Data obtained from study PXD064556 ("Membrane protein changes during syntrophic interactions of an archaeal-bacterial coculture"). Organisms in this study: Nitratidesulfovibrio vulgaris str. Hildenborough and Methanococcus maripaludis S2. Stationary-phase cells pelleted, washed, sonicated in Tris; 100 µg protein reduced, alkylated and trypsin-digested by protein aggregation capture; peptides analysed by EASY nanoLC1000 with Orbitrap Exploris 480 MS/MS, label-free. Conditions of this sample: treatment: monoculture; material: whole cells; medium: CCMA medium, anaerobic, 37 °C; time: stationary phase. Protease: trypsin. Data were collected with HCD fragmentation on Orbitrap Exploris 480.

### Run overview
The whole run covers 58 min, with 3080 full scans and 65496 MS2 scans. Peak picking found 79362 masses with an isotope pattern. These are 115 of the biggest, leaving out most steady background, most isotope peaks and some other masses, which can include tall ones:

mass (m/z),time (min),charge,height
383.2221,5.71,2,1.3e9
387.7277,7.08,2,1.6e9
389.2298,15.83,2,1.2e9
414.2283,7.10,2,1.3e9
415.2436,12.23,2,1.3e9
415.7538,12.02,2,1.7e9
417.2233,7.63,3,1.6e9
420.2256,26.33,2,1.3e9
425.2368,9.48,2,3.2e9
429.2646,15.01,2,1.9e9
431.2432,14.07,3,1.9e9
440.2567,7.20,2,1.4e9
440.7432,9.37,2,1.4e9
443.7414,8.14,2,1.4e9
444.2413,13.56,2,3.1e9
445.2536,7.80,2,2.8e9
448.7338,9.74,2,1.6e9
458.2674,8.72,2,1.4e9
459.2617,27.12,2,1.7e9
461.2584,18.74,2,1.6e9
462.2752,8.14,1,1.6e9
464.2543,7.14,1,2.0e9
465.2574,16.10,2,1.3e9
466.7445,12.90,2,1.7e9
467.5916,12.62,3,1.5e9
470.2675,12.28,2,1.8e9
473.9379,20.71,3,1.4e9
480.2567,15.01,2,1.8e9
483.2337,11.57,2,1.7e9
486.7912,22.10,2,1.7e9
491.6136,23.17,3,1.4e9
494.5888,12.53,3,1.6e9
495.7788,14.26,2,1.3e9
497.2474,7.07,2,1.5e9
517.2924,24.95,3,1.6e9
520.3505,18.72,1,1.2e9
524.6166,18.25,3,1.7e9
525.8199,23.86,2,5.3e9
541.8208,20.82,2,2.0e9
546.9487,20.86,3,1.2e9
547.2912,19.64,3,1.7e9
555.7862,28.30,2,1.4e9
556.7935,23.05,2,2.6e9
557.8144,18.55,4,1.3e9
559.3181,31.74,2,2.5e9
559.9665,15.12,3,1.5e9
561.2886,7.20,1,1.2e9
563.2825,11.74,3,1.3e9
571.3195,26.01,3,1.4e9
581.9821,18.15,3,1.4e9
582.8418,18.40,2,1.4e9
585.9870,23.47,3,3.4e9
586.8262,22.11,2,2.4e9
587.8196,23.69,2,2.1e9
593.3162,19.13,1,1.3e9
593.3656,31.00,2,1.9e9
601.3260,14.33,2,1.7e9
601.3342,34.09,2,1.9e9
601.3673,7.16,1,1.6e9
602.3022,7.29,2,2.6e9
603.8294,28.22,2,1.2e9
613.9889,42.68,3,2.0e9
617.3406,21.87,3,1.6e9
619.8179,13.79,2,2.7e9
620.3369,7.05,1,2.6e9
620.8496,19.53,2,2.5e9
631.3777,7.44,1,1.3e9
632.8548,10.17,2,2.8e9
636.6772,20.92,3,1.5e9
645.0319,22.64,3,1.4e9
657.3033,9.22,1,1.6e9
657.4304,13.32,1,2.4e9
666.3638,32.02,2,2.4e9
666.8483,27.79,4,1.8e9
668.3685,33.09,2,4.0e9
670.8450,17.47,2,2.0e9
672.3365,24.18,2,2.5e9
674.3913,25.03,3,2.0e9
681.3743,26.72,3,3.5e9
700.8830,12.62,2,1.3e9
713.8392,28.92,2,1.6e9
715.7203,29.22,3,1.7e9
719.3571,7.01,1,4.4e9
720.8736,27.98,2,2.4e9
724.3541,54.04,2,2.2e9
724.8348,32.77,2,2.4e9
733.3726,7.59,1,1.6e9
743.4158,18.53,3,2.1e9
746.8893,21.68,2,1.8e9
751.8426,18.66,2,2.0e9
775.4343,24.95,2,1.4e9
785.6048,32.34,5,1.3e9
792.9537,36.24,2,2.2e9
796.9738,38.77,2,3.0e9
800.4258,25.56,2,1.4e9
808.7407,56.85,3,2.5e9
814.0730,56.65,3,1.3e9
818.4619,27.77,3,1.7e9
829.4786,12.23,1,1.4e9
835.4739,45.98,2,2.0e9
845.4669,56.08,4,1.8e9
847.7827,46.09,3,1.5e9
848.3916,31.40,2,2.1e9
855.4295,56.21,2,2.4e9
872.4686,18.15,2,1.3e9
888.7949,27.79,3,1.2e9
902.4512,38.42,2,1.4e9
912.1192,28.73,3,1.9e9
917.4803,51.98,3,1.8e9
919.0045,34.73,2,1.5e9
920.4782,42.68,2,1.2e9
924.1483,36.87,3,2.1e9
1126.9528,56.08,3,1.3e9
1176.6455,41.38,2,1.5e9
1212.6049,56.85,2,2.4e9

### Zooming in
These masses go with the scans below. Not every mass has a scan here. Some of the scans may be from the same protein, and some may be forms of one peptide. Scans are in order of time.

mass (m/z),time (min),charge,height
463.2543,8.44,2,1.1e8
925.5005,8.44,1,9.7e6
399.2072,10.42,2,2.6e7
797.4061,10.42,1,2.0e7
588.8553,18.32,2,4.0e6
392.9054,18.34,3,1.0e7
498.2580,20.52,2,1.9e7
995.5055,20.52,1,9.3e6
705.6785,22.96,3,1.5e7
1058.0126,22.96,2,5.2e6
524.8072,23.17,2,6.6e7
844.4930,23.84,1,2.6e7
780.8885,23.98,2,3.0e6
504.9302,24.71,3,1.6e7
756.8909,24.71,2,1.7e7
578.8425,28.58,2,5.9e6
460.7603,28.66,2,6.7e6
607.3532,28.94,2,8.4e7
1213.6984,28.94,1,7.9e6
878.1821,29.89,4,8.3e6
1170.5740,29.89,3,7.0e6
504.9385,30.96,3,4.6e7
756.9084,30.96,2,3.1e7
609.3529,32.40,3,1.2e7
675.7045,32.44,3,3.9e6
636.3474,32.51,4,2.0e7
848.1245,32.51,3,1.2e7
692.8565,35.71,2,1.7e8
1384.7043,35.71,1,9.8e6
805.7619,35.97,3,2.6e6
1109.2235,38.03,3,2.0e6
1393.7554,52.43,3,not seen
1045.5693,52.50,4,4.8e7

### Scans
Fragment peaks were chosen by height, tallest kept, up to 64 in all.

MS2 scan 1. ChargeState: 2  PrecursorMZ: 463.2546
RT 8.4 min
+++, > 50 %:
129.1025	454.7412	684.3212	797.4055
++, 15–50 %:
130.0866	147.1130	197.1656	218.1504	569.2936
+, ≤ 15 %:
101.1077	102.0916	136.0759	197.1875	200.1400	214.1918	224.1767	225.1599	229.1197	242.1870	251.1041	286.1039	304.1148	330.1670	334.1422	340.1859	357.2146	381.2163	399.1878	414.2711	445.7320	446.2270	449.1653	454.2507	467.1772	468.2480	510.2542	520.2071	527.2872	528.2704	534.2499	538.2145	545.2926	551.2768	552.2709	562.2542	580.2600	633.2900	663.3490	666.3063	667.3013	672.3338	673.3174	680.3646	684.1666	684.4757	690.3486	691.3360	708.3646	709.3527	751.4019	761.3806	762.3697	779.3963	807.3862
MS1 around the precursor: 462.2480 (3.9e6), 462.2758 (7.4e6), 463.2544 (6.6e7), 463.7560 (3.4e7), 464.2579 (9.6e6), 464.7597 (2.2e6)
Matched peaks:
684.3212  y6
129.1025  y1-H2O
797.4055  y7
454.7412  parent-NH3++
147.1130  y1
569.2936  y5
218.1504  y2
130.0866  y1-NH3
136.0759  Imm-Y
779.3963  b7
381.2163  y3
101.1077  a1
468.2480  y4
708.3646  b6
242.1870  b2
666.3063  y6-H2O
545.2926  b5
286.1039  int. DTS-H2O
680.3646  a6
467.1772  int. DTSY
751.4019  a7
214.1918  a2
200.1400  y2-H2O
225.1599  b2-NH3
224.1767  b2-H2O
357.2146  b3
691.3360  b6-NH3
454.2507  parent-H2O++
251.1041  int. SY
527.2872  b5-H2O
340.1859  b3-NH3
762.3697  b7-NH3
304.1148  int. DTS
761.3806  b7-H2O
330.1670  int. IDT
552.2709  y5-NH3
690.3486  b6-H2O
667.3013  y6-NH3
528.2704  b5-NH3
229.1197  int. ID
Top hit: KIDTSYAK, probability 99%
Source protein: Ornithine cyclodeaminase (MMP1218, Q6LXX7)

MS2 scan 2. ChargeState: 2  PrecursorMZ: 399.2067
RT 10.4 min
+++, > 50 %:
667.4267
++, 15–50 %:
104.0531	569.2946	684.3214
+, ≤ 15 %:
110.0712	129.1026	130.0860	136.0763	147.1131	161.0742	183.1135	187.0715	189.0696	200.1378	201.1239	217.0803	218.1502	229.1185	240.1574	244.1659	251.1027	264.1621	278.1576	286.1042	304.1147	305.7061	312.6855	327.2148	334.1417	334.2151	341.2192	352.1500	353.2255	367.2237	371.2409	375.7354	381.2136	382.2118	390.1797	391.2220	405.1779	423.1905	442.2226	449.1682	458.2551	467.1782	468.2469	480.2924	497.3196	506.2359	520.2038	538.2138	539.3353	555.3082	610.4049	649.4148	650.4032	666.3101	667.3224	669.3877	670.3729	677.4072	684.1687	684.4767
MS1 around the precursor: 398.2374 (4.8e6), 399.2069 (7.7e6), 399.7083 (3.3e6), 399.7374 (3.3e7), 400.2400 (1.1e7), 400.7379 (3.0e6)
Compared with scan 1, this peptide measures about 128.10 Da lighter. The peaks in common include scan 1's y1, y2, y3, y4, y5 and y6. Moved by the same mass: that scan's b3 to 229.1185 (b2 here).
Matched peaks:
684.3214  y6
569.2946  y5
666.3101  y6-H2O
218.1502  y2
129.1026  y1-H2O
201.1239  a2
229.1185  b2
381.2136  y3
468.2469  y4
147.1131  y1
136.0763  Imm-Y
286.1042  int. DTS-H2O
334.1417  int. TSY-H2O
352.1500  int. TSY
130.0860  y1-NH3
304.1147  int. DTS
423.1905  int. TSYA
467.1782  int. DTSY
200.1378  y2-H2O
Top hit: IDTSYAK, probability 99%
Source protein: Ornithine cyclodeaminase (MMP1218, Q6LXX7)
Likely interfering peptide: MGIRPPK (2+, m/z 399.74): b2 189.0696, y2 244.1659, y3 341.2192, b4 458.2551, y4 497.3196, b5 555.3082, y5 610.4049, y6 667.4267

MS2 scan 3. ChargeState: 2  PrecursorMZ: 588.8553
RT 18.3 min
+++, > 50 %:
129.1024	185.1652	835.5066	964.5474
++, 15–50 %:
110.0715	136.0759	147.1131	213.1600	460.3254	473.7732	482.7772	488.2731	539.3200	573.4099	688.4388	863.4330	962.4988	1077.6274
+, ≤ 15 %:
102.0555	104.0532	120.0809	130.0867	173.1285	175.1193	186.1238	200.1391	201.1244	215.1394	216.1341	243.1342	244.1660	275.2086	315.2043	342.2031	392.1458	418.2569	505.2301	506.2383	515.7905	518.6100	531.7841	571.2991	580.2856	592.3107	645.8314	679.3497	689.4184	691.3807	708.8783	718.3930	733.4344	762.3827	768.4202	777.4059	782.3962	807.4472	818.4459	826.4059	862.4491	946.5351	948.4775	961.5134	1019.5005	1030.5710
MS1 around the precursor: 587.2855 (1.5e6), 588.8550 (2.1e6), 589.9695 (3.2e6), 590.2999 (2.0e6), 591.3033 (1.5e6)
Matched peaks:
964.5474  y8
129.1024  y1-H2O
185.1652  a2
835.5066  y7
213.1600  b2
539.3200  y9++
147.1131  y1
573.4099  y5
473.7732  y8-H2O++
688.4388  y6
1077.6274  y9
482.7772  y8++
460.3254  y4
946.5351  y8-H2O
120.0809  Imm-F
342.2031  b3
130.0867  y1-NH3
186.1238  int. GK
243.1342  int. LE
215.1394  int. LE-CO
275.2086  y2
392.1458  int. EFD
418.2569  y7++
505.2301  int. LEFD
102.0555  Imm-E
Top hit: VLEFDIGKKK, probability 99%
Source protein: Ornithine cyclodeaminase (MMP1218, Q6LXX7)

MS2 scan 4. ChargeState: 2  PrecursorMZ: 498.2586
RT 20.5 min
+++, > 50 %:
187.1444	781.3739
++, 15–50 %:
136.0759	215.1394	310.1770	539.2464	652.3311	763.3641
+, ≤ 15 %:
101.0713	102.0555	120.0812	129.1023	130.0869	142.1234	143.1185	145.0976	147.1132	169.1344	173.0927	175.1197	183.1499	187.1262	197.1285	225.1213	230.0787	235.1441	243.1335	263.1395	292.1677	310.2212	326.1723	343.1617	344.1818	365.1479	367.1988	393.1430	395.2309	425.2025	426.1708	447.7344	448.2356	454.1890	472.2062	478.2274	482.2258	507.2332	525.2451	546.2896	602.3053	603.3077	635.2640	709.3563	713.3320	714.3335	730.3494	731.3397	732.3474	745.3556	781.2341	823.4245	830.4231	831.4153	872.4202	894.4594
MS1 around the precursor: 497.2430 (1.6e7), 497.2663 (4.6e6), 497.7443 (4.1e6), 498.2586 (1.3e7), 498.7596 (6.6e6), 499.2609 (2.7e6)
Matched peaks:
187.1444  a2
781.3739  y7
215.1394  b2
652.3311  y6
136.0759  Imm-Y
539.2464  y5
310.1770  y2
763.3641  y7-H2O
129.1023  y1-H2O
344.1818  b3
147.1132  y1
894.4594  y8
482.2258  y4
197.1285  b2-H2O
243.1335  int. LE
230.0787  int. GGD
130.0869  y1-NH3
343.1617  int. LGGD
425.2025  y3
102.0555  Imm-E
447.7344  y8++
393.1430  int. GGDY
326.1723  b3-H2O
292.1677  y2-H2O
Top hit: TLELGGDYK, probability 99%
Source protein: Ornithine cyclodeaminase (MMP1218, Q6LXX7)
Likely interfering peptide: SHNSVPYYELER (3+, m/z 498.57): y1 175.1197, b4 426.1708, b5 525.2451, y4 546.2896, y5 709.3563, y6 872.4202

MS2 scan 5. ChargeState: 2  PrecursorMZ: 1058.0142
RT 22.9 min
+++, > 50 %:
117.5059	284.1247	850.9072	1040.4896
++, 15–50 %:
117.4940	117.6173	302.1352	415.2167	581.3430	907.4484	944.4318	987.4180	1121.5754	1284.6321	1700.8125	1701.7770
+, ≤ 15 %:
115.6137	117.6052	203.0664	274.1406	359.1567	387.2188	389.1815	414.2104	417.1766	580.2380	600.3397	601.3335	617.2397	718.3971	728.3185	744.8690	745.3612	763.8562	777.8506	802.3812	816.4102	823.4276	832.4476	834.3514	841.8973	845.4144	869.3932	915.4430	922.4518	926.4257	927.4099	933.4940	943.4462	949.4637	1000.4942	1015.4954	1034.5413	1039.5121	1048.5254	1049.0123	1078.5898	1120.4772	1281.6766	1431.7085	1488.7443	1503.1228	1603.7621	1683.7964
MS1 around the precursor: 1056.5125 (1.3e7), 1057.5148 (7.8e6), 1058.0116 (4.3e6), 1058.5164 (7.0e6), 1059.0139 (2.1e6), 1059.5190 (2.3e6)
Matched peaks:
850.9072  y15++
284.1247  b3-H2O
302.1352  b3
1700.8125  y15
907.4484  y16++
581.3430  y5
1284.6321  y11
415.2167  b4
1121.5754  y10
744.8690  y13++
841.8973  y15-H2O++
1488.7443  y13
1049.0123  parent-H2O++
933.4940  y8
1034.5413  y9
832.4476  y7
718.3971  y6
580.2380  int. PDGFY
417.1766  int. PDGF
926.4257  b17-H2O++
1431.7085  y12
274.1406  a3
203.0664  b2
1603.7621  y14
1000.4942  y18++
1683.7964  y15-NH3
802.3812  y14++
Top hit: DSVLPDGFYSTTNHPTHVK, probability 99%
Source protein: Ornithine cyclodeaminase (MMP1218, Q6LXX7)

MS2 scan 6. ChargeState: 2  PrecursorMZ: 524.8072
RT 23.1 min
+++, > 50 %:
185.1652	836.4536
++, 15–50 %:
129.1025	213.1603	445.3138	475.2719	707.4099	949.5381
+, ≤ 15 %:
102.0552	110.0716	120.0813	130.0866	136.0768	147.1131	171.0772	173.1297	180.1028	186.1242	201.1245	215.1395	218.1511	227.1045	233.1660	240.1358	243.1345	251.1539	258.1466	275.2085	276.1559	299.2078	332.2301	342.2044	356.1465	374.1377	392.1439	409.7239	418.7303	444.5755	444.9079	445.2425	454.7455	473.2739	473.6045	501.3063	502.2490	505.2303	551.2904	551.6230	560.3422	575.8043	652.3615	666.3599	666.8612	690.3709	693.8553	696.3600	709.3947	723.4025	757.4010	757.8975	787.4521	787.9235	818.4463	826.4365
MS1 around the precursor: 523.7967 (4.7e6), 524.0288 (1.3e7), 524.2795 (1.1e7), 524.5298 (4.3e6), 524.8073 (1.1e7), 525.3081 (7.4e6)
Against scan 3, this peptide measures about 128.10 Da lighter. The peaks in common include scan 3's b2, b3, y1 and y2. Shifted by that mass: that scan's y4 to 332.2301 (y3 here), y5 to 445.3138 (y4 here), y6 to 560.3422 (y5 here), y7 to 707.4099 (y6 here), y8 to 836.4536 (y7 here).
Matched peaks:
836.4536  y7
185.1652  a2
707.4099  y6
949.5381  y8
129.1025  y1-H2O
213.1603  b2
445.3138  y4
475.2719  y8++
332.2301  y3
818.4463  y7-H2O
102.0552  Imm-E
147.1131  y1
560.3422  y5
409.7239  y7-H2O++
186.1242  int. GK
243.1345  int. LE
130.0866  y1-NH3
392.1439  int. EFD
215.1395  int. LE-CO
120.0813  Imm-F
505.2303  int. LEFD
342.2044  b3
275.2085  y2
374.1377  int. EFD-H2O
299.2078  int. IGK
418.7303  y7++
Top hit: VLEFDIGKK, probability 99%
Source protein: Ornithine cyclodeaminase (MMP1218, Q6LXX7)

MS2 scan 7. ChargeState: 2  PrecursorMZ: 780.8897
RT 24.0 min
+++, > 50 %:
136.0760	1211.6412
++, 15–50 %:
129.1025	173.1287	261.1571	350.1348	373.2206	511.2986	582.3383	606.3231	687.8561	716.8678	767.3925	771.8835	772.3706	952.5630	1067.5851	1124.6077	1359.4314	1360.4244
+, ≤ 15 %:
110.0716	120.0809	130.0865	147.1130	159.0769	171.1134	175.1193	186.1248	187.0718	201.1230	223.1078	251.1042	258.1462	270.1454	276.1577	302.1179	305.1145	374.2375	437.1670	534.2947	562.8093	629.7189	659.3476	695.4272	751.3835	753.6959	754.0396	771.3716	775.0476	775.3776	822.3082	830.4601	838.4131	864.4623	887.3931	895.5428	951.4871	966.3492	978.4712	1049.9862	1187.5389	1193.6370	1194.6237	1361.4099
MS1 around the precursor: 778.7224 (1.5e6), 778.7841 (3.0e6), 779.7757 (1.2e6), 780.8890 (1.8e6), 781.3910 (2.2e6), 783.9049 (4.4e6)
Matched peaks:
136.0760  Imm-Y
1211.6412  y12
129.1025  y1-H2O
1124.6077  y11
173.1287  int. IS-CO
350.1348  b3
1067.5851  y10
952.5630  y9
511.2986  y4
772.3706  parent-NH3++
582.3383  y5
771.8835  parent-H2O++
687.8561  y13++
606.3231  y12++
261.1571  y2
147.1130  y1
187.0718  b2
374.2375  y3
159.0769  a2
201.1230  int. IS
562.8093  y11++
695.4272  y6
223.1078  int. YS-CO
251.1042  int. YS
110.0716  Imm-H
534.2947  y10++
895.5428  y8
1194.6237  y12-NH3
437.1670  b4
1193.6370  y12-H2O
258.1462  int. GIS
1187.5389  b12
130.0865  y1-NH3
171.1134  int. GI
Top hit: DAYSGN(deam)GISLAHINK, probability 99%
Source protein: Proteasome subunit beta (psmB, Q6LZD4)

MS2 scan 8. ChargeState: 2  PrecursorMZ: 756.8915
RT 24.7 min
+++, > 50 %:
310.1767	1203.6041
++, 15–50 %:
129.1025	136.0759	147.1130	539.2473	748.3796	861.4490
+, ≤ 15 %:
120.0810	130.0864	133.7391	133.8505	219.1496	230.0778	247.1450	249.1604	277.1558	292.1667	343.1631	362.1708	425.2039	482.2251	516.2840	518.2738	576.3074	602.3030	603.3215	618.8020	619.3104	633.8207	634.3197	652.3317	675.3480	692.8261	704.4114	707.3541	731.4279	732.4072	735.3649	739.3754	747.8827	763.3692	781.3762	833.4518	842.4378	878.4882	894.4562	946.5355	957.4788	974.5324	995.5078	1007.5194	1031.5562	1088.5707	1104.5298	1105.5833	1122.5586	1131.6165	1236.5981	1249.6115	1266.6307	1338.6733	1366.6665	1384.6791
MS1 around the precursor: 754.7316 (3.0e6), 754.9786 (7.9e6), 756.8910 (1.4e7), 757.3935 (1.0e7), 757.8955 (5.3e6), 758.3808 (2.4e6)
Relative to scan 4, this peptide measures about 517.27 Da heavier. Shared peaks include scan 4's y1, y2, y3, y4, y5, y6, y7 and y8. Moved by the same mass: scan 4's b2 to 732.4072 (b6 here), b3 to 861.4490 (b7 here).
Matched peaks:
1203.6041  b11
310.1767  y2
147.1130  y1
136.0759  Imm-Y
129.1025  y1-H2O
861.4490  b7
748.3796  parent-NH3++
539.2473  y5
130.0864  y1-NH3
974.5324  b8
1366.6665  b12
652.3317  y6
747.8827  parent-H2O++
576.3074  y10++
732.4072  b6
1088.5707  b10
1031.5562  b9
120.0810  Imm-F
219.1496  a2
292.1667  y2-H2O
482.2251  y4
781.3762  y7
425.2039  y3
518.2738  b4
995.5078  y9
230.0778  int. GGD
343.1631  int. LGGD
707.3541  y12++
247.1450  b2
946.5355  a8
833.4518  a7
1338.6733  a12
1249.6115  y11-NH3
894.4562  y8
602.3030  b11++
1266.6307  y11
634.3197  y6-H2O
704.4114  a6
516.2840  b9++
763.3692  y7-H2O
633.8207  y11++
362.1708  b3
Top hit: VFDRTLELGGDYK, probability 99%
Source protein: Ornithine cyclodeaminase (MMP1218, Q6LXX7)

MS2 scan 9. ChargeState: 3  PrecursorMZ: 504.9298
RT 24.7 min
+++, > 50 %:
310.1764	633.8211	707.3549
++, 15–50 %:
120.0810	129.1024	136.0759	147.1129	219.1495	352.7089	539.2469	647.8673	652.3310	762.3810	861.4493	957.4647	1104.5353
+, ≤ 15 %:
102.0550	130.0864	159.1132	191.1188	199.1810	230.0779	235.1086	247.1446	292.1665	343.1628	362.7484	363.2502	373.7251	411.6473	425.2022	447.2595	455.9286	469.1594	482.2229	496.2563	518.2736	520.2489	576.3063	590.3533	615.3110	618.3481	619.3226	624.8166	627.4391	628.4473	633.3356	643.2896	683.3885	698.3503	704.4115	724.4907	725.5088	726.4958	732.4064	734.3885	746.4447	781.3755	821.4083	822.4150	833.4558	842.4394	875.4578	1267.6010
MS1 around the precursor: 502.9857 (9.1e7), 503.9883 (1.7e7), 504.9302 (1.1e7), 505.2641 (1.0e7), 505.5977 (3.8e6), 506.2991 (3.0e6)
Same neutral mass as scan 8, at another charge and at about the same time. Shared peaks include that scan's y3, y4, y5, y6, y7, y10++, y11++ and y12++.
Matched peaks:
707.3549  y12++
633.8211  y11++
310.1764  y2
539.2469  y5
120.0810  Imm-F
861.4493  b7
129.1024  y1-H2O
652.3310  y6
147.1129  y1
219.1495  a2
136.0759  Imm-Y
732.4064  b6
576.3063  y10++
130.0864  y1-NH3
781.3755  y7
619.3226  b5
698.3503  y12-H2O++
482.2229  y4
102.0550  Imm-E
247.1446  b2
230.0779  int. GGD
833.4558  a7
704.4115  a6
624.8166  y11-H2O++
425.2022  y3
292.1665  y2-H2O
343.1628  int. LGGD
518.2736  b4
520.2489  int. FDRT
Top hit: VFDRTLELGGDYK, probability 99%
Source protein: Ornithine cyclodeaminase (MMP1218, Q6LXX7)

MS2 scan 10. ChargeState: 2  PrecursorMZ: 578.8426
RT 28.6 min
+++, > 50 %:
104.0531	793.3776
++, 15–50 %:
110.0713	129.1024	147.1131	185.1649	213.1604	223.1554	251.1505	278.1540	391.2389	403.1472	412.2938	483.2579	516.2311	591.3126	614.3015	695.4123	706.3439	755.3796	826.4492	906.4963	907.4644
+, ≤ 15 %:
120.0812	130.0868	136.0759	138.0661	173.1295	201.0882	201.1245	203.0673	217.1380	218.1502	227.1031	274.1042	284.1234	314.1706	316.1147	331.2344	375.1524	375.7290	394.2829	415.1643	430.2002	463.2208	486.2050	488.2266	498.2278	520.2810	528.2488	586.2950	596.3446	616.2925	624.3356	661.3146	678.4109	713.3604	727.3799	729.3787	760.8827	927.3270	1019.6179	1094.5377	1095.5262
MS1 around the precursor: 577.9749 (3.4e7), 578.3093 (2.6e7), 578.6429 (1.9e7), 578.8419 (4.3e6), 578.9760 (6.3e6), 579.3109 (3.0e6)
Matched peaks:
129.1024  y1-H2O
826.4492  b7
223.1554  a2
147.1131  y1
251.1505  b2
110.0713  Imm-H
713.3604  b6
218.1502  y2
130.0868  y1-NH3
331.2344  y3
201.1245  y2-NH3
1019.6179  y9
120.0812  Imm-F
678.4109  y6
Top hit: HIIDSFILAK, probability 99%
Source protein: Ornithine cyclodeaminase (MMP1218, Q6LXX7)

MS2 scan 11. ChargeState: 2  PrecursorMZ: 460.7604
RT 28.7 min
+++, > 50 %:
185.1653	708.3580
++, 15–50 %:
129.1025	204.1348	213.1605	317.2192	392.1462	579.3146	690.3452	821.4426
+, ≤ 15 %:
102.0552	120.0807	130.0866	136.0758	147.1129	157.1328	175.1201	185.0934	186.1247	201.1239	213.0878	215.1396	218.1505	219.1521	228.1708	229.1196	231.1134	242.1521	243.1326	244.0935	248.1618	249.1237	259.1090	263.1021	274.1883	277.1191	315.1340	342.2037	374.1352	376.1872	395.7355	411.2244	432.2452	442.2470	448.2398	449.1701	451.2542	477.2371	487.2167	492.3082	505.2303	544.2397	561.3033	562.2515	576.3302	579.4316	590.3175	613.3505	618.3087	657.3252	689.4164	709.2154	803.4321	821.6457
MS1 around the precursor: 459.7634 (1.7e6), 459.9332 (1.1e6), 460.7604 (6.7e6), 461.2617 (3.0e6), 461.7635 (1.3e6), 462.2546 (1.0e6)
Compared with scan 6, the neutral mass is about 128.09 Da lighter. Recurring here: scan 6's b2, b3 and y1. Shifted by that mass: scan 6's y3 to 204.1348 (y2 here), y4 to 317.2192 (y3 here), y5 to 432.2452 (y4 here), y6 to 579.3146 (y5 here), y7 to 708.3580 (y6 here).
Matched peaks:
708.3580  y6
185.1653  a2
821.4426  y7
579.3146  y5
317.2192  y3
204.1348  y2
213.1605  b2
392.1462  int. EFD
690.3452  y6-H2O
129.1025  y1-H2O
374.1352  int. EFD-H2O
432.2452  y4
505.2303  int. LEFD
243.1326  int. LE
147.1129  y1
215.1396  int. LE-CO
130.0866  y1-NH3
259.1090  int. EF-H2O
120.0807  Imm-F
186.1247  y2-H2O
201.1239  int. DI-CO
102.0552  Imm-E
342.2037  b3
803.4321  y7-H2O
411.2244  y7++
249.1237  int. EF-CO
263.1021  int. FD
229.1196  int. DI
277.1191  int. EF
376.1872  int. FDI
561.3033  y5-H2O
Top hit: VLEFDIGK, probability 99%
Source protein: Ornithine cyclodeaminase (MMP1218, Q6LXX7)

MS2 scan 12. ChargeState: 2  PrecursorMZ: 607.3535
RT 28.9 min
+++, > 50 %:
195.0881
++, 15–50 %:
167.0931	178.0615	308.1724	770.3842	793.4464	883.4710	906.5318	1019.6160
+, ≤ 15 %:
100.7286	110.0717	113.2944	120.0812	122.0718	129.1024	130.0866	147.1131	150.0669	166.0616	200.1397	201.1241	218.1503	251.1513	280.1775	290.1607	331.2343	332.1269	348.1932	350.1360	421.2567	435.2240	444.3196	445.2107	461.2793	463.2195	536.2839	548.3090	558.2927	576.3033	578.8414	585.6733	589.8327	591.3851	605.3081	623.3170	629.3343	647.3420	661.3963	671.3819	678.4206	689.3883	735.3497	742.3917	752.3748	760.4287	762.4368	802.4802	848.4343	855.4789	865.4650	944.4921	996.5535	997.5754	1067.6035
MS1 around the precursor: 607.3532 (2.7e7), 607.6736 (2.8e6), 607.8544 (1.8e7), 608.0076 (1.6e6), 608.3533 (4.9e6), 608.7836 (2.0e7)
Relative to scan 10, this peptide measures about 57.02 Da heavier. Shared peaks include scan 10's y1, y2, y3, y6 and y9. Shifted by that mass: scan 10's b2 to 308.1724 (b3 here), b6 to 770.3842 (b7 here), b7 to 883.4710 (b8 here).
Matched peaks:
195.0881  b2
906.5318  y8
308.1724  b3
1019.6160  y9
167.0931  a2
770.3842  b7
883.4710  b8
793.4464  y7
218.1503  y2
331.2343  y3
147.1131  y1
463.2195  int. IDSF
129.1024  y1-H2O
678.4206  y6
752.3748  b7-H2O
130.0866  y1-NH3
444.3196  y4
578.8414  y10++
421.2567  b4
996.5535  b9
350.1360  int. DSF
536.2839  b5
110.0717  Imm-H
742.3917  a7
623.3170  b6
855.4789  a8
290.1607  b3-H2O
120.0812  Imm-F
280.1775  a3
200.1397  y2-H2O
865.4650  b8-H2O
348.1932  int. SFI
461.2793  int. SFIL
591.3851  y5
661.3963  y6-NH3
251.1513  int. HI
332.1269  int. DSF-H2O
605.3081  b6-H2O
201.1241  y2-NH3
Top hit: GHIIDSFILAK, probability 99%
Source protein: Ornithine cyclodeaminase (MMP1218, Q6LXX7)

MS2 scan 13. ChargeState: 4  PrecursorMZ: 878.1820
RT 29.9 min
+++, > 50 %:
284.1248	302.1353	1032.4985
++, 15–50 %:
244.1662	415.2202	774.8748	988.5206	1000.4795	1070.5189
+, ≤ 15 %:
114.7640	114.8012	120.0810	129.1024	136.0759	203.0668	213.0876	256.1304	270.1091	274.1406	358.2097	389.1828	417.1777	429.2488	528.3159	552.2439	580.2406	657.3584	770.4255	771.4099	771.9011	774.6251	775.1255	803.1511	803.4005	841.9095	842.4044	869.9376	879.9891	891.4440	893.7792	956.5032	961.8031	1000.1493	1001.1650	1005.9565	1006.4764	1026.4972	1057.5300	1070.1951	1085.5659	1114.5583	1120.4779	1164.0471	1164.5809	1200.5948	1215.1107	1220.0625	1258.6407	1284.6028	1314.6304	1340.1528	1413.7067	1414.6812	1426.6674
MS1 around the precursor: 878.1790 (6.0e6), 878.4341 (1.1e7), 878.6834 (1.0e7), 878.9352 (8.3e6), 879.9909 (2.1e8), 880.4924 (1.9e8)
Compared with scan 5, this peptide measures about 1394.69 Da heavier. Recurring here: scan 5's b2, b3 and b4.
Matched peaks:
284.1248  b3-H2O
1032.4985  y27+++
302.1353  b3
244.1662  y2
415.2202  b4
1000.4795  y26+++ isotope
988.5206  y17++
203.0668  b2
129.1024  y1-H2O
961.8031  y25+++
1258.6407  y22++
417.1777  int. PDGF
1340.1528  y23++
657.3584  y6
1070.1951  y28+++
1000.1493  y26+++
270.1091  int. PDG
136.0759  Imm-Y
771.4099  y13++
528.3159  y5
1413.7067  y12
1314.6304  y11
1164.5809  y20++
358.2097  y3
213.0876  int. PD
1085.5659  y9
580.2406  int. PDGFY
274.1406  a3
429.2488  y4
893.7792  y23+++
1215.1107  y21++
1200.5948  y10
120.0810  Imm-F
Top hit: DSVLPDGFYSTTNHPTHVKVNDEWIEVANPK, probability 99%
Source protein: Ornithine cyclodeaminase (MMP1218, Q6LXX7)

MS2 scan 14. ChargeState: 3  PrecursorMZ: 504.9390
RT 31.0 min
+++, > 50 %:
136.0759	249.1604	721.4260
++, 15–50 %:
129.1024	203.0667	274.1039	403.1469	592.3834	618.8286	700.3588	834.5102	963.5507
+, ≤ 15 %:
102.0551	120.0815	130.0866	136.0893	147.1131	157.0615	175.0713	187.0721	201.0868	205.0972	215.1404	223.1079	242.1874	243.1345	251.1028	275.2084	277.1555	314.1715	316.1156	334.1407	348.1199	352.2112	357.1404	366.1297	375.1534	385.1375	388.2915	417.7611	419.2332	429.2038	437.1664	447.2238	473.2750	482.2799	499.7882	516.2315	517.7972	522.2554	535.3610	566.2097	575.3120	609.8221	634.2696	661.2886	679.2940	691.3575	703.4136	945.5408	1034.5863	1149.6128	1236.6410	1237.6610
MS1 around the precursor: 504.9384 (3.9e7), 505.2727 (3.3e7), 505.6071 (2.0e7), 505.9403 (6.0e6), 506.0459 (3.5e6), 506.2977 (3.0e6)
Matched peaks:
136.0759  Imm-Y
249.1604  a2
721.4260  y6
834.5102  y7
618.8286  y11++
592.3834  y5
403.1469  int. SDAE
963.5507  y8
129.1024  y1-H2O
203.0667  int. SD
274.1039  int. SDA
700.3588  y12++
275.2084  y2
517.7972  y9++
1034.5863  y9
575.3120  y10++
1149.6128  y10
102.0551  Imm-E
147.1131  y1
201.0868  int. AE
366.1297  int. YSD
277.1555  b2
703.4136  y6-H2O
223.1079  int. YS-CO
388.2915  y3
175.0713  int. SD-CO
316.1156  int. DAE
1236.6410  y11
242.1874  int. LK
334.1407  int. EGF
251.1028  int. YS
348.1199  int. YSD-H2O
679.2940  b6
945.5408  y8-H2O
187.0721  int. DA
120.0815  Imm-F
352.2112  y6-H2O++
691.3575  y12-H2O++
473.2750  y8-H2O++
447.2238  int. IEGF
609.8221  y11-H2O++
535.3610  y4
130.0866  y1-NH3
243.1345  int. EI
661.2886  b6-H2O
417.7611  y7++
437.1664  int. YSDA
314.1715  int. AEI
205.0972  int. GF
482.2799  y8++
215.1404  int. EI-CO
Top hit: LYSDAEIEGFLKK, probability 99%
Source protein: Proteasome subunit beta (psmB, Q6LZD4)

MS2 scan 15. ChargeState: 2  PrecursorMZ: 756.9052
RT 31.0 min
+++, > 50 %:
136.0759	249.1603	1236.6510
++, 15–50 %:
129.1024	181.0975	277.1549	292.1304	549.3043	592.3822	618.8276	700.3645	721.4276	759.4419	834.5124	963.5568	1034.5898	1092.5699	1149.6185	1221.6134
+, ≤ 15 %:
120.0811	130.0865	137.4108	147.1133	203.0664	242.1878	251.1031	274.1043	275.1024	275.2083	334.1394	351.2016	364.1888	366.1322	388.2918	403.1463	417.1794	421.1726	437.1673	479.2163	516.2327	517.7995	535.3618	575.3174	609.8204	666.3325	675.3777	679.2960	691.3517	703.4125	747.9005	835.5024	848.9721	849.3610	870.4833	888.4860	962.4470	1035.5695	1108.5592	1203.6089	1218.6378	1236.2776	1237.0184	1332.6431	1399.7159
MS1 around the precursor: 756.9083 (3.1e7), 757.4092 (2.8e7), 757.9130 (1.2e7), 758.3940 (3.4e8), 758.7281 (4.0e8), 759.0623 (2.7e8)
Same neutral mass as scan 14, in a different charge state and at about the same time. Recurring here: scan 14's y8, y9, y9++, y10, y10++, y11, y11++ and y12++.
Matched peaks:
1236.6510  y11
249.1603  a2
136.0759  Imm-Y
277.1549  b2
834.5124  y7
721.4276  y6
963.5568  y8
1149.6185  y10
1034.5898  y9
129.1024  y1-H2O
592.3822  y5
618.8276  y11++
700.3645  y12++
1399.7159  y12
275.2083  y2
747.9005  parent-H2O++
388.2918  y3
147.1133  y1
403.1463  int. SDAE
1218.6378  y11-H2O
691.3517  y12-H2O++
274.1043  int. SDA
517.7995  y9++
364.1888  b3
679.2960  b6
120.0811  Imm-F
366.1322  int. YSD
479.2163  b4
242.1878  int. LK
251.1031  int. YS
575.3174  y10++
203.0664  int. SD
334.1394  int. EGF
609.8204  y11-H2O++
130.0865  y1-NH3
703.4125  y6-H2O
535.3618  y4
437.1673  int. YSDA
Top hit: LYSDAEIEGFLKK, probability 99%
Source protein: Proteasome subunit beta (psmB, Q6LZD4)
Likely interfering peptide: YQEGFEPLPTGFK (2+, m/z 756.88): b2 292.1304, y3 351.2016, b3 421.1726, y5 549.3043, y7 759.4419, y8 888.4860, y10 1092.5699, y11 1221.6134

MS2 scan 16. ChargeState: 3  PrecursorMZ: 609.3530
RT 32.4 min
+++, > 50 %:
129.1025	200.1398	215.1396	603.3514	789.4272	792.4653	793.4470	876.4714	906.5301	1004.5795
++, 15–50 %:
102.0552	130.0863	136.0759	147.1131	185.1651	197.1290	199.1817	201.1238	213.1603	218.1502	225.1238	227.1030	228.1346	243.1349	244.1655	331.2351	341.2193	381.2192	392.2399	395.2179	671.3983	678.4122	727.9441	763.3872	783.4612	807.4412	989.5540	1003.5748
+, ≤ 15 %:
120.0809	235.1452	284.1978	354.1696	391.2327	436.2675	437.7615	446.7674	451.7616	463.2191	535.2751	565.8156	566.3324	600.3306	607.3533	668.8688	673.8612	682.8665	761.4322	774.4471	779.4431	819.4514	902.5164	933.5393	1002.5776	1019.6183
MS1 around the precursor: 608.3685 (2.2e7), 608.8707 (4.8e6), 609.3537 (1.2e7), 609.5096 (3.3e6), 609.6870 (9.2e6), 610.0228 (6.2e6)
Relative to scan 12, this peptide measures about 612.34 Da heavier. The peaks in common include that scan's y1, y2, y3, y7, y8 and y9. Moved by the same mass: that scan's b2 to 807.4412 (b7 here).
Matched peaks:
215.1396  a2
906.5301  y8
793.4470  y7
129.1025  y1-H2O
200.1398  y2-H2O
792.4653  y14++
603.3514  parent-H2O+++
789.4272  b7-H2O
147.1131  y1
218.1502  y2
201.1238  y2-NH3
671.3983  y12++
331.2351  y3
783.4612  y14-H2O++
807.4412  b7
727.9441  y13++
243.1349  b2
395.2179  b7-H2O++
102.0552  a1
130.0863  y1-NH3
225.1238  b2-H2O
902.5164  b8-H2O
1019.6183  y9
682.8665  b12-H2O++
463.2191  int. IDSF
451.7616  b8-H2O++
120.0809  Imm-F
565.8156  b10-H2O++
607.3533  y11++
354.1696  b3-H2O
779.4431  a7
436.2675  int. LKGH
Top hit: EIELKGHIIDSFILAK, probability 99%
Source protein: Ornithine cyclodeaminase (MMP1218, Q6LXX7)

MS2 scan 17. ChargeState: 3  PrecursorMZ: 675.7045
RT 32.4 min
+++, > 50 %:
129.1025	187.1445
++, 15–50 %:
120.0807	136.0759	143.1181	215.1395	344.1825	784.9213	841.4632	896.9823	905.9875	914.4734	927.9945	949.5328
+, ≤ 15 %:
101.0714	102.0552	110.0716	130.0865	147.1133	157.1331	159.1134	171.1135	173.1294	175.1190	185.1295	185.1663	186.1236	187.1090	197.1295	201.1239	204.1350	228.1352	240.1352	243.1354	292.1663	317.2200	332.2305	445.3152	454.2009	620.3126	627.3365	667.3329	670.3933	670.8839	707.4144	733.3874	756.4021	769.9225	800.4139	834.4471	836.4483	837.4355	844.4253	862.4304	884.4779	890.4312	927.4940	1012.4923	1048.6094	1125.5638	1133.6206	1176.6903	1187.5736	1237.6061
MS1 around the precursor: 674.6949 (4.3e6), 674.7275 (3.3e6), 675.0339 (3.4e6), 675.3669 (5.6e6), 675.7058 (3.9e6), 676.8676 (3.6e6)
Relative to scan 6, the neutral mass is about 976.49 Da heavier. Recurring here: that scan's y1, y3, y4, y6, y7 and y8.
Matched peaks:
187.1445  a2
129.1025  y1-H2O
215.1395  b2
905.9875  y16++
143.1181  int. LG-CO
784.9213  y14++
841.4632  y15++
136.0759  Imm-Y
949.5328  y8
344.1825  b3
120.0807  Imm-F
896.9823  y16-H2O++
445.3152  y4
1048.6094  y9
147.1133  y1
186.1236  int. GK
171.1135  int. LG
836.4483  y7
707.4144  y6
670.3933  y11++
756.4021  y13++
332.2305  y3
130.0865  y1-NH3
102.0552  Imm-E
243.1354  int. LE
1176.6903  y10
733.3874  b13++
197.1295  b2-H2O
292.1663  int. YK
228.1352  int. LGG
Top hit: TLELGGDYKVLEFDIGKK, probability 98%
Source protein: Ornithine cyclodeaminase (MMP1218, Q6LXX7)

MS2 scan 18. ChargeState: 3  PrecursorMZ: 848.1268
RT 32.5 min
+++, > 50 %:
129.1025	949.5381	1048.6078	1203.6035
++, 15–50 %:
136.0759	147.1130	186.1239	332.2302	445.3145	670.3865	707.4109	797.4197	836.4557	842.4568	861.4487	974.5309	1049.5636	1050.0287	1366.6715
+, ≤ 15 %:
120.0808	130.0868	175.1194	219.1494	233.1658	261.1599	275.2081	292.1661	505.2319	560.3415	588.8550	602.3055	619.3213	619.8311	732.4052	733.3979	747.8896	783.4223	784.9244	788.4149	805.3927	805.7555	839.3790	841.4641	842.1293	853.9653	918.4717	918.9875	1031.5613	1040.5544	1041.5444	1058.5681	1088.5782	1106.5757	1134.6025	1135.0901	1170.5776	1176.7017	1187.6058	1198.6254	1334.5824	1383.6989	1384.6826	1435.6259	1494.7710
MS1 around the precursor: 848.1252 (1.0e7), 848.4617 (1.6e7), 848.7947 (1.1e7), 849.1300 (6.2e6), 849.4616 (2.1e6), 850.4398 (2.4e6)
Compared with scan 17, the neutral mass is about 517.27 Da heavier. Recurring here: scan 17's y6, y7, y8, y9, y10, y11++, y14++ and y15++. Shifted by that mass: that scan's b2 to 732.4052 (b6 here), b3 to 861.4487 (b7 here).
Matched peaks:
129.1025  y1-H2O
1203.6035  b11
949.5381  y8
1048.6078  y9
797.4197  b14++
445.3145  y4
1366.6715  b12
861.4487  b7
670.3865  y11++
836.4557  y7
842.4568  parent-NH3+++
136.0759  Imm-Y
974.5309  b8
186.1239  int. GK
707.4109  y6
147.1130  y1
332.2302  y3
788.4149  b14-H2O++
842.1293  parent-H2O+++
588.8550  y10++
732.4052  b6
292.1661  int. YK
853.9653  b15++
1176.7017  y10
619.3213  b5
1031.5613  b9
1088.5782  b10
841.4641  y15++
120.0808  Imm-F
275.2081  y2
1198.6254  b21++
602.3055  b11++
560.3415  y5
130.0868  y1-NH3
747.8896  b13++
784.9244  y14++
219.1494  a2
1494.7710  b13
505.2319  int. LEFD
Top hit: VFDRTLELGGDYKVLEFDIGKK, probability 99%
Source protein: Ornithine cyclodeaminase (MMP1218, Q6LXX7)

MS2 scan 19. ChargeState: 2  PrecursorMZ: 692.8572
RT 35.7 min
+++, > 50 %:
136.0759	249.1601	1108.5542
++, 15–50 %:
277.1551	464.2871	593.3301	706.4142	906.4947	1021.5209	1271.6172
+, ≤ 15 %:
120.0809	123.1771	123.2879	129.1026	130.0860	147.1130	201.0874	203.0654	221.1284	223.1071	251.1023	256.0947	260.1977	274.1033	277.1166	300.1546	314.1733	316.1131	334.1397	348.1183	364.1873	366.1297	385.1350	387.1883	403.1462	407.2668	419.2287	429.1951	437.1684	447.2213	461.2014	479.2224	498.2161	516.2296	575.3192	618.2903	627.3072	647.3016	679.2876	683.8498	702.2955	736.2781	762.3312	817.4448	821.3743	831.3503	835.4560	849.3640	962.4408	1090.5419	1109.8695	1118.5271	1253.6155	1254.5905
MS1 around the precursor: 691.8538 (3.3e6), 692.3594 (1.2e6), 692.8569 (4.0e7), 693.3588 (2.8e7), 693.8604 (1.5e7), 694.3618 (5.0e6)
Relative to scan 14, the neutral mass is about 128.10 Da lighter. Shared peaks include that scan's b2, b6 and y1. Shifted by that mass: scan 14's y3 to 260.1977 (y2 here), y4 to 407.2668 (y3 here), y5 to 464.2871 (y4 here), y6 to 593.3301 (y5 here), y7 to 706.4142 (y6 here).
Matched peaks:
1108.5542  y10
249.1601  a2
136.0759  Imm-Y
277.1551  b2
1021.5209  y9
906.4947  y8
706.4142  y6
464.2871  y4
593.3301  y5
1271.6172  y11
835.4560  y7
1090.5419  y10-H2O
129.1026  y1-H2O
147.1130  y1
403.1462  int. SDAE
627.3072  y11-H2O++
260.1977  y2
407.2668  y3
364.1873  b3
1253.6155  y11-H2O
274.1033  int. SDA
223.1071  int. YS-CO
683.8498  parent-H2O++
120.0809  Imm-F
251.1023  int. YS
366.1297  int. YSD
817.4448  y7-H2O
575.3192  y5-H2O
334.1397  int. EGF
130.0860  y1-NH3
201.0874  int. AE
437.1684  int. YSDA
203.0654  int. SD
447.2213  int. IEGF
348.1183  int. YSD-H2O
300.1546  int. IEG
316.1131  int. DAE
256.0947  int. SDA-H2O
1254.5905  y11-NH3
461.2014  b4-H2O
429.1951  int. DAEI
314.1733  int. AEI
679.2876  b6
Top hit: LYSDAEIEGFLK, probability 99%
Source protein: Proteasome subunit beta (psmB, Q6LZD4)

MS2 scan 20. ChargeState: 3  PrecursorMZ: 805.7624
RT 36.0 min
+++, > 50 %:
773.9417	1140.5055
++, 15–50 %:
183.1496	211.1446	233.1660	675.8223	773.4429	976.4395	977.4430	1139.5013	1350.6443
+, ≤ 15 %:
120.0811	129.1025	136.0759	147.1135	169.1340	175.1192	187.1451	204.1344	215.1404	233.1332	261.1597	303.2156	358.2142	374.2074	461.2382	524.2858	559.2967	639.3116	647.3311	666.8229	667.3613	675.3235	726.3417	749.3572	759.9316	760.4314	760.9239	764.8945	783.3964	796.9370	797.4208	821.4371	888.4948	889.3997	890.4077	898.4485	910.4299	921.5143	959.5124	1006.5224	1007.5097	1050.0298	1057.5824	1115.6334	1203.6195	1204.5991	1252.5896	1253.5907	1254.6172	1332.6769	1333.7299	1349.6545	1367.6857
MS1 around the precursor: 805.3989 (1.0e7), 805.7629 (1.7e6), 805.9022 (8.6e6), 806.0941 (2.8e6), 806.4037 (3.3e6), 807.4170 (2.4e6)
Matched peaks:
675.8223  b12-NH3++ isotope
675.3235  b12-NH3++
129.1025  y1-H2O
1349.6545  b12-NH3
120.0811  Imm-F
136.0759  Imm-Y
797.4208  b14++
204.1344  y2
1203.6195  b11
821.4371  y7
147.1135  y1
Top hit: VFDRTLELGGDYKVLEFDIGK as its M+1 isotope, probability 50%
Source protein: Ornithine cyclodeaminase (MMP1218, Q6LXX7), if the peptide is right

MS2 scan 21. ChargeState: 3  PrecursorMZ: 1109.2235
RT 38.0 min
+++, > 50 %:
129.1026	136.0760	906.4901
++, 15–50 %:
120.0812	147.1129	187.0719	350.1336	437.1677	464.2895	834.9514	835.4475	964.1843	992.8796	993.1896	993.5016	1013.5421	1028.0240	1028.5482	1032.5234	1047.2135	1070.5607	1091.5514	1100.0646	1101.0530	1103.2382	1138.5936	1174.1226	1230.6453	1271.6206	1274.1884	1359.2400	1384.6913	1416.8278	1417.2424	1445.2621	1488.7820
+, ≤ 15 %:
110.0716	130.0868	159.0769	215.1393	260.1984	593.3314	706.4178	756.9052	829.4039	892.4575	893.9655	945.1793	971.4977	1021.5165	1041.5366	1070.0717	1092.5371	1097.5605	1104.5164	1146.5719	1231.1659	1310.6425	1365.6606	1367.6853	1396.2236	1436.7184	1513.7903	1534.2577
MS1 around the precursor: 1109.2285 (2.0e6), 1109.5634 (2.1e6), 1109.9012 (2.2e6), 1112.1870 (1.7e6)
Compared with scan 7, this peptide measures about 1764.88 Da heavier. Shared peaks include scan 7's b2, b3, b4 and y1. Moved by the same mass, divided by the ion's charge: scan 7's y11++ to 1445.2621 (y27++ here), y12++ to 1488.7820 (y28++ here).
Matched peaks:
136.0760  Imm-Y
129.1026  y1-H2O
906.4901  y8
1274.1884  y23++
1271.6206  y11
1103.2382  parent-H2O+++
350.1336  b3
464.2895  y4
1384.6913  y12
1445.2621  y27++
1138.5936  y20++
147.1129  y1
1359.2400  y25++
120.0812  Imm-F
1047.2135  y29+++
1488.7820  y28++
835.4475  y7
1013.5421  y18++
1174.1226  y21++
1101.0530  b21-NH3++
834.9514  y15++
437.1677  b4
1230.6453  y22++
1028.0240  b20++
187.0719  b2
971.4977  b19++
1021.5165  y9
1310.6425  b25++
260.1984  y2
706.4178  y6
110.0716  Imm-H
756.9052  y13++
593.3314  y5
130.0868  y1-NH3
159.0769  a2
1367.6853  y12-NH3
892.4575  y16++
1436.7184  y27-NH3++
1070.0717  y19++
829.4039  b16++
Top hit: DAYSGN(deam)GISLAHINKDGVKLYSDAEIEGFLK, probability 98%
Source protein: Proteasome subunit beta (psmB, Q6LZD4)

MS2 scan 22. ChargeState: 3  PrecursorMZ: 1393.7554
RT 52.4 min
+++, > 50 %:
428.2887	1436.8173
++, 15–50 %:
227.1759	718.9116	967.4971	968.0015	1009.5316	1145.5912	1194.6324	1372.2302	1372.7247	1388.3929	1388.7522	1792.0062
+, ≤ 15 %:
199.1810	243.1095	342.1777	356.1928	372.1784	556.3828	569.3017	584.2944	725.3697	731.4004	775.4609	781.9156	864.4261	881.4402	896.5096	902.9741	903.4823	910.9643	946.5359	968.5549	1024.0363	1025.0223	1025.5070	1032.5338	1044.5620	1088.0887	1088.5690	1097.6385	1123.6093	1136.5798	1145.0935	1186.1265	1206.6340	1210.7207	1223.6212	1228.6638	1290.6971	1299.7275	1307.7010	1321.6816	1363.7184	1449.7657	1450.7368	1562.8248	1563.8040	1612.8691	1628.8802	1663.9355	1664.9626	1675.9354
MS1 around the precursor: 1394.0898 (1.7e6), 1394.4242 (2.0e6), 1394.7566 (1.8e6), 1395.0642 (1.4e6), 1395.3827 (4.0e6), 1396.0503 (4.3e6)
Matched peaks:
1436.8173  y13
428.2887  y4
1372.7247  b25++ isotope
718.9116  y13++
1194.6324  b21++
968.0015  b17++ isotope
1145.5912  b20++ isotope
967.4971  b17++
227.1759  b2
1372.2302  b25++
1792.0062  y17
1562.8248  b14
896.5096  y17++
903.4823  b16++ isotope
1145.0935  b20++
556.3828  y5
1097.6385  y10
356.1928  int. LQN
902.9741  b16++
199.1810  a2
1363.7184  b25-NH3++
725.3697  b13++
781.9156  b14++
1321.6816  b12
1088.0887  b19++
775.4609  y14++
1206.6340  b11
1663.9355  y15
1136.5798  b20-NH3++
1024.0363  b18++
1186.1265  b21-NH3++
342.1777  int. QNV
243.1095  int. QN
372.1784  int. LEE
1210.7207  y11
Top hit: LLISGDTQQHLDQILEELQNVGANIPEIENANLKPALK, probability 90%
Source protein: Ornithine cyclodeaminase (MMP1218, Q6LXX7)

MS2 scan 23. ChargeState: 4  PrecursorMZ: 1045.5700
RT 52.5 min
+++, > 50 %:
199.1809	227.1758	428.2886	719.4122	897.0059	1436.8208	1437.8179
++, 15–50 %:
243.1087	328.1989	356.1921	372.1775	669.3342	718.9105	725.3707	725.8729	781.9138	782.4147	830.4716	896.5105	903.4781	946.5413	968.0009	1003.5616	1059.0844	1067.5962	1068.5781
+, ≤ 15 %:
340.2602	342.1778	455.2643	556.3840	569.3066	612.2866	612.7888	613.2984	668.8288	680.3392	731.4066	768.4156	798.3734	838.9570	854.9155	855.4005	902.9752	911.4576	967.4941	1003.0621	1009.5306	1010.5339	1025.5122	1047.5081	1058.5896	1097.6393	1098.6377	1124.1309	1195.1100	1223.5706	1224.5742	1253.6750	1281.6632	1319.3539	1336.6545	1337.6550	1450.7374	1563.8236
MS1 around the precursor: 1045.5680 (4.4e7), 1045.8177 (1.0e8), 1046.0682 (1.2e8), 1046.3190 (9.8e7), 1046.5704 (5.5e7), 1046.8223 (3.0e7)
The same neutral mass as scan 22, in a different charge state and at about the same time. Recurring here: scan 22's b16++, b17++, y4, y5, y10, y13, y13++ and y17++.
Matched peaks:
1437.8179  y13 isotope
227.1758  b2
199.1809  a2
719.4122  y13++ isotope
428.2886  y4
1436.8208  y13
718.9105  y13++
725.8729  b13++ isotope
243.1087  int. GAN
782.4147  b14++ isotope
896.5105  y17++
725.3707  b13++
968.0009  b17++ isotope
356.1921  int. LQN
372.1775  int. LEE
1059.0844  y20-NH3++ isotope
903.4781  b16++ isotope
781.9138  b14++
1098.6377  y10 isotope
340.2602  b3
556.3840  y5
967.4941  b17++
342.1778  int. QNV
455.2643  int. LQNV
1097.6393  y10
1003.0621  y19++
902.9752  b16++
1058.5896  y20-NH3++
Top hit: LLISGDTQQHLDQILEELQNVGANIPEIENANLKPALK, probability 90%
Source protein: Ornithine cyclodeaminase (MMP1218, Q6LXX7)

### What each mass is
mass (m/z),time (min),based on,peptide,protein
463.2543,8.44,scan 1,KIDTSYAK,MMP1218
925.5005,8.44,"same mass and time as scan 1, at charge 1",KIDTSYAK,MMP1218
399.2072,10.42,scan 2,IDTSYAK,MMP1218
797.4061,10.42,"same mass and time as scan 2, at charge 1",IDTSYAK,MMP1218
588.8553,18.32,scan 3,VLEFDIGKKK,MMP1218
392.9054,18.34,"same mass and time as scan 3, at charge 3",VLEFDIGKKK,MMP1218
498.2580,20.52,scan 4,TLELGGDYK,MMP1218
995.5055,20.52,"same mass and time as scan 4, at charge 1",TLELGGDYK,MMP1218
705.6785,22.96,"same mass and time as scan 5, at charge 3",DSVLPDGFYSTTNHPTHVK,MMP1218
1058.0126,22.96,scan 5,DSVLPDGFYSTTNHPTHVK,MMP1218
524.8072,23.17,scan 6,VLEFDIGKK,MMP1218
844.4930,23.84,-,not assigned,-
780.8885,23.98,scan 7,DAYSGN(deam)GISLAHINK,psmB
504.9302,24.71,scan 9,VFDRTLELGGDYK,MMP1218
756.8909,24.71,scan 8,VFDRTLELGGDYK,MMP1218
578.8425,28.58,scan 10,HIIDSFILAK,MMP1218
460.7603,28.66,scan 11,VLEFDIGK,MMP1218
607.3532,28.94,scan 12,GHIIDSFILAK,MMP1218
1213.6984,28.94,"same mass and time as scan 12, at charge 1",GHIIDSFILAK,MMP1218
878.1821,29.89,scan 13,DSVLPDGFYSTTNHPTHVKVNDEWIEVANPK,MMP1218
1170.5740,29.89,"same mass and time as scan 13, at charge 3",DSVLPDGFYSTTNHPTHVKVNDEWIEVANPK,MMP1218
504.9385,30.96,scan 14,LYSDAEIEGFLKK,psmB
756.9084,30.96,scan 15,LYSDAEIEGFLKK,psmB
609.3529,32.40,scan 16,EIELKGHIIDSFILAK,MMP1218
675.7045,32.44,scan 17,TLELGGDYKVLEFDIGKK,MMP1218
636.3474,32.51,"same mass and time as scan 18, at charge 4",VFDRTLELGGDYKVLEFDIGKK,MMP1218
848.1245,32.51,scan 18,VFDRTLELGGDYKVLEFDIGKK,MMP1218
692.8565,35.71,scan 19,LYSDAEIEGFLK,psmB
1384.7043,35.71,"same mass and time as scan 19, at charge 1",LYSDAEIEGFLK,psmB
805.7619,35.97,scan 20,VFDRTLELGGDYKVLEFDIGK as its M+1 isotope (uncertain),"MMP1218, if the peptide is right"
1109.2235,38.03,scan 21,DAYSGN(deam)GISLAHINKDGVKLYSDAEIEGFLK,psmB
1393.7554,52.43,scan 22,LLISGDTQQHLDQILEELQNVGANIPEIENANLKPALK,MMP1218
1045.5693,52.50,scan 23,LLISGDTQQHLDQILEELQNVGANIPEIENANLKPALK,MMP1218

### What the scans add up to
- Scans 1, 2, 3, 4, 5, 6, 8, 9, 10, 11, 12, 13, 16, 17, 18, 22 and 23: 15 peptides of Ornithine cyclodeaminase (MMP1218, Q6LXX7). These scans cover residues 5-119 of its 415 residues. Scan 20 may belong here too.
- Scans 7, 14, 15, 19 and 21: 4 peptides of Proteasome subunit beta (psmB, Q6LZD4). These scans cover residues 183-214 of its 219 residues.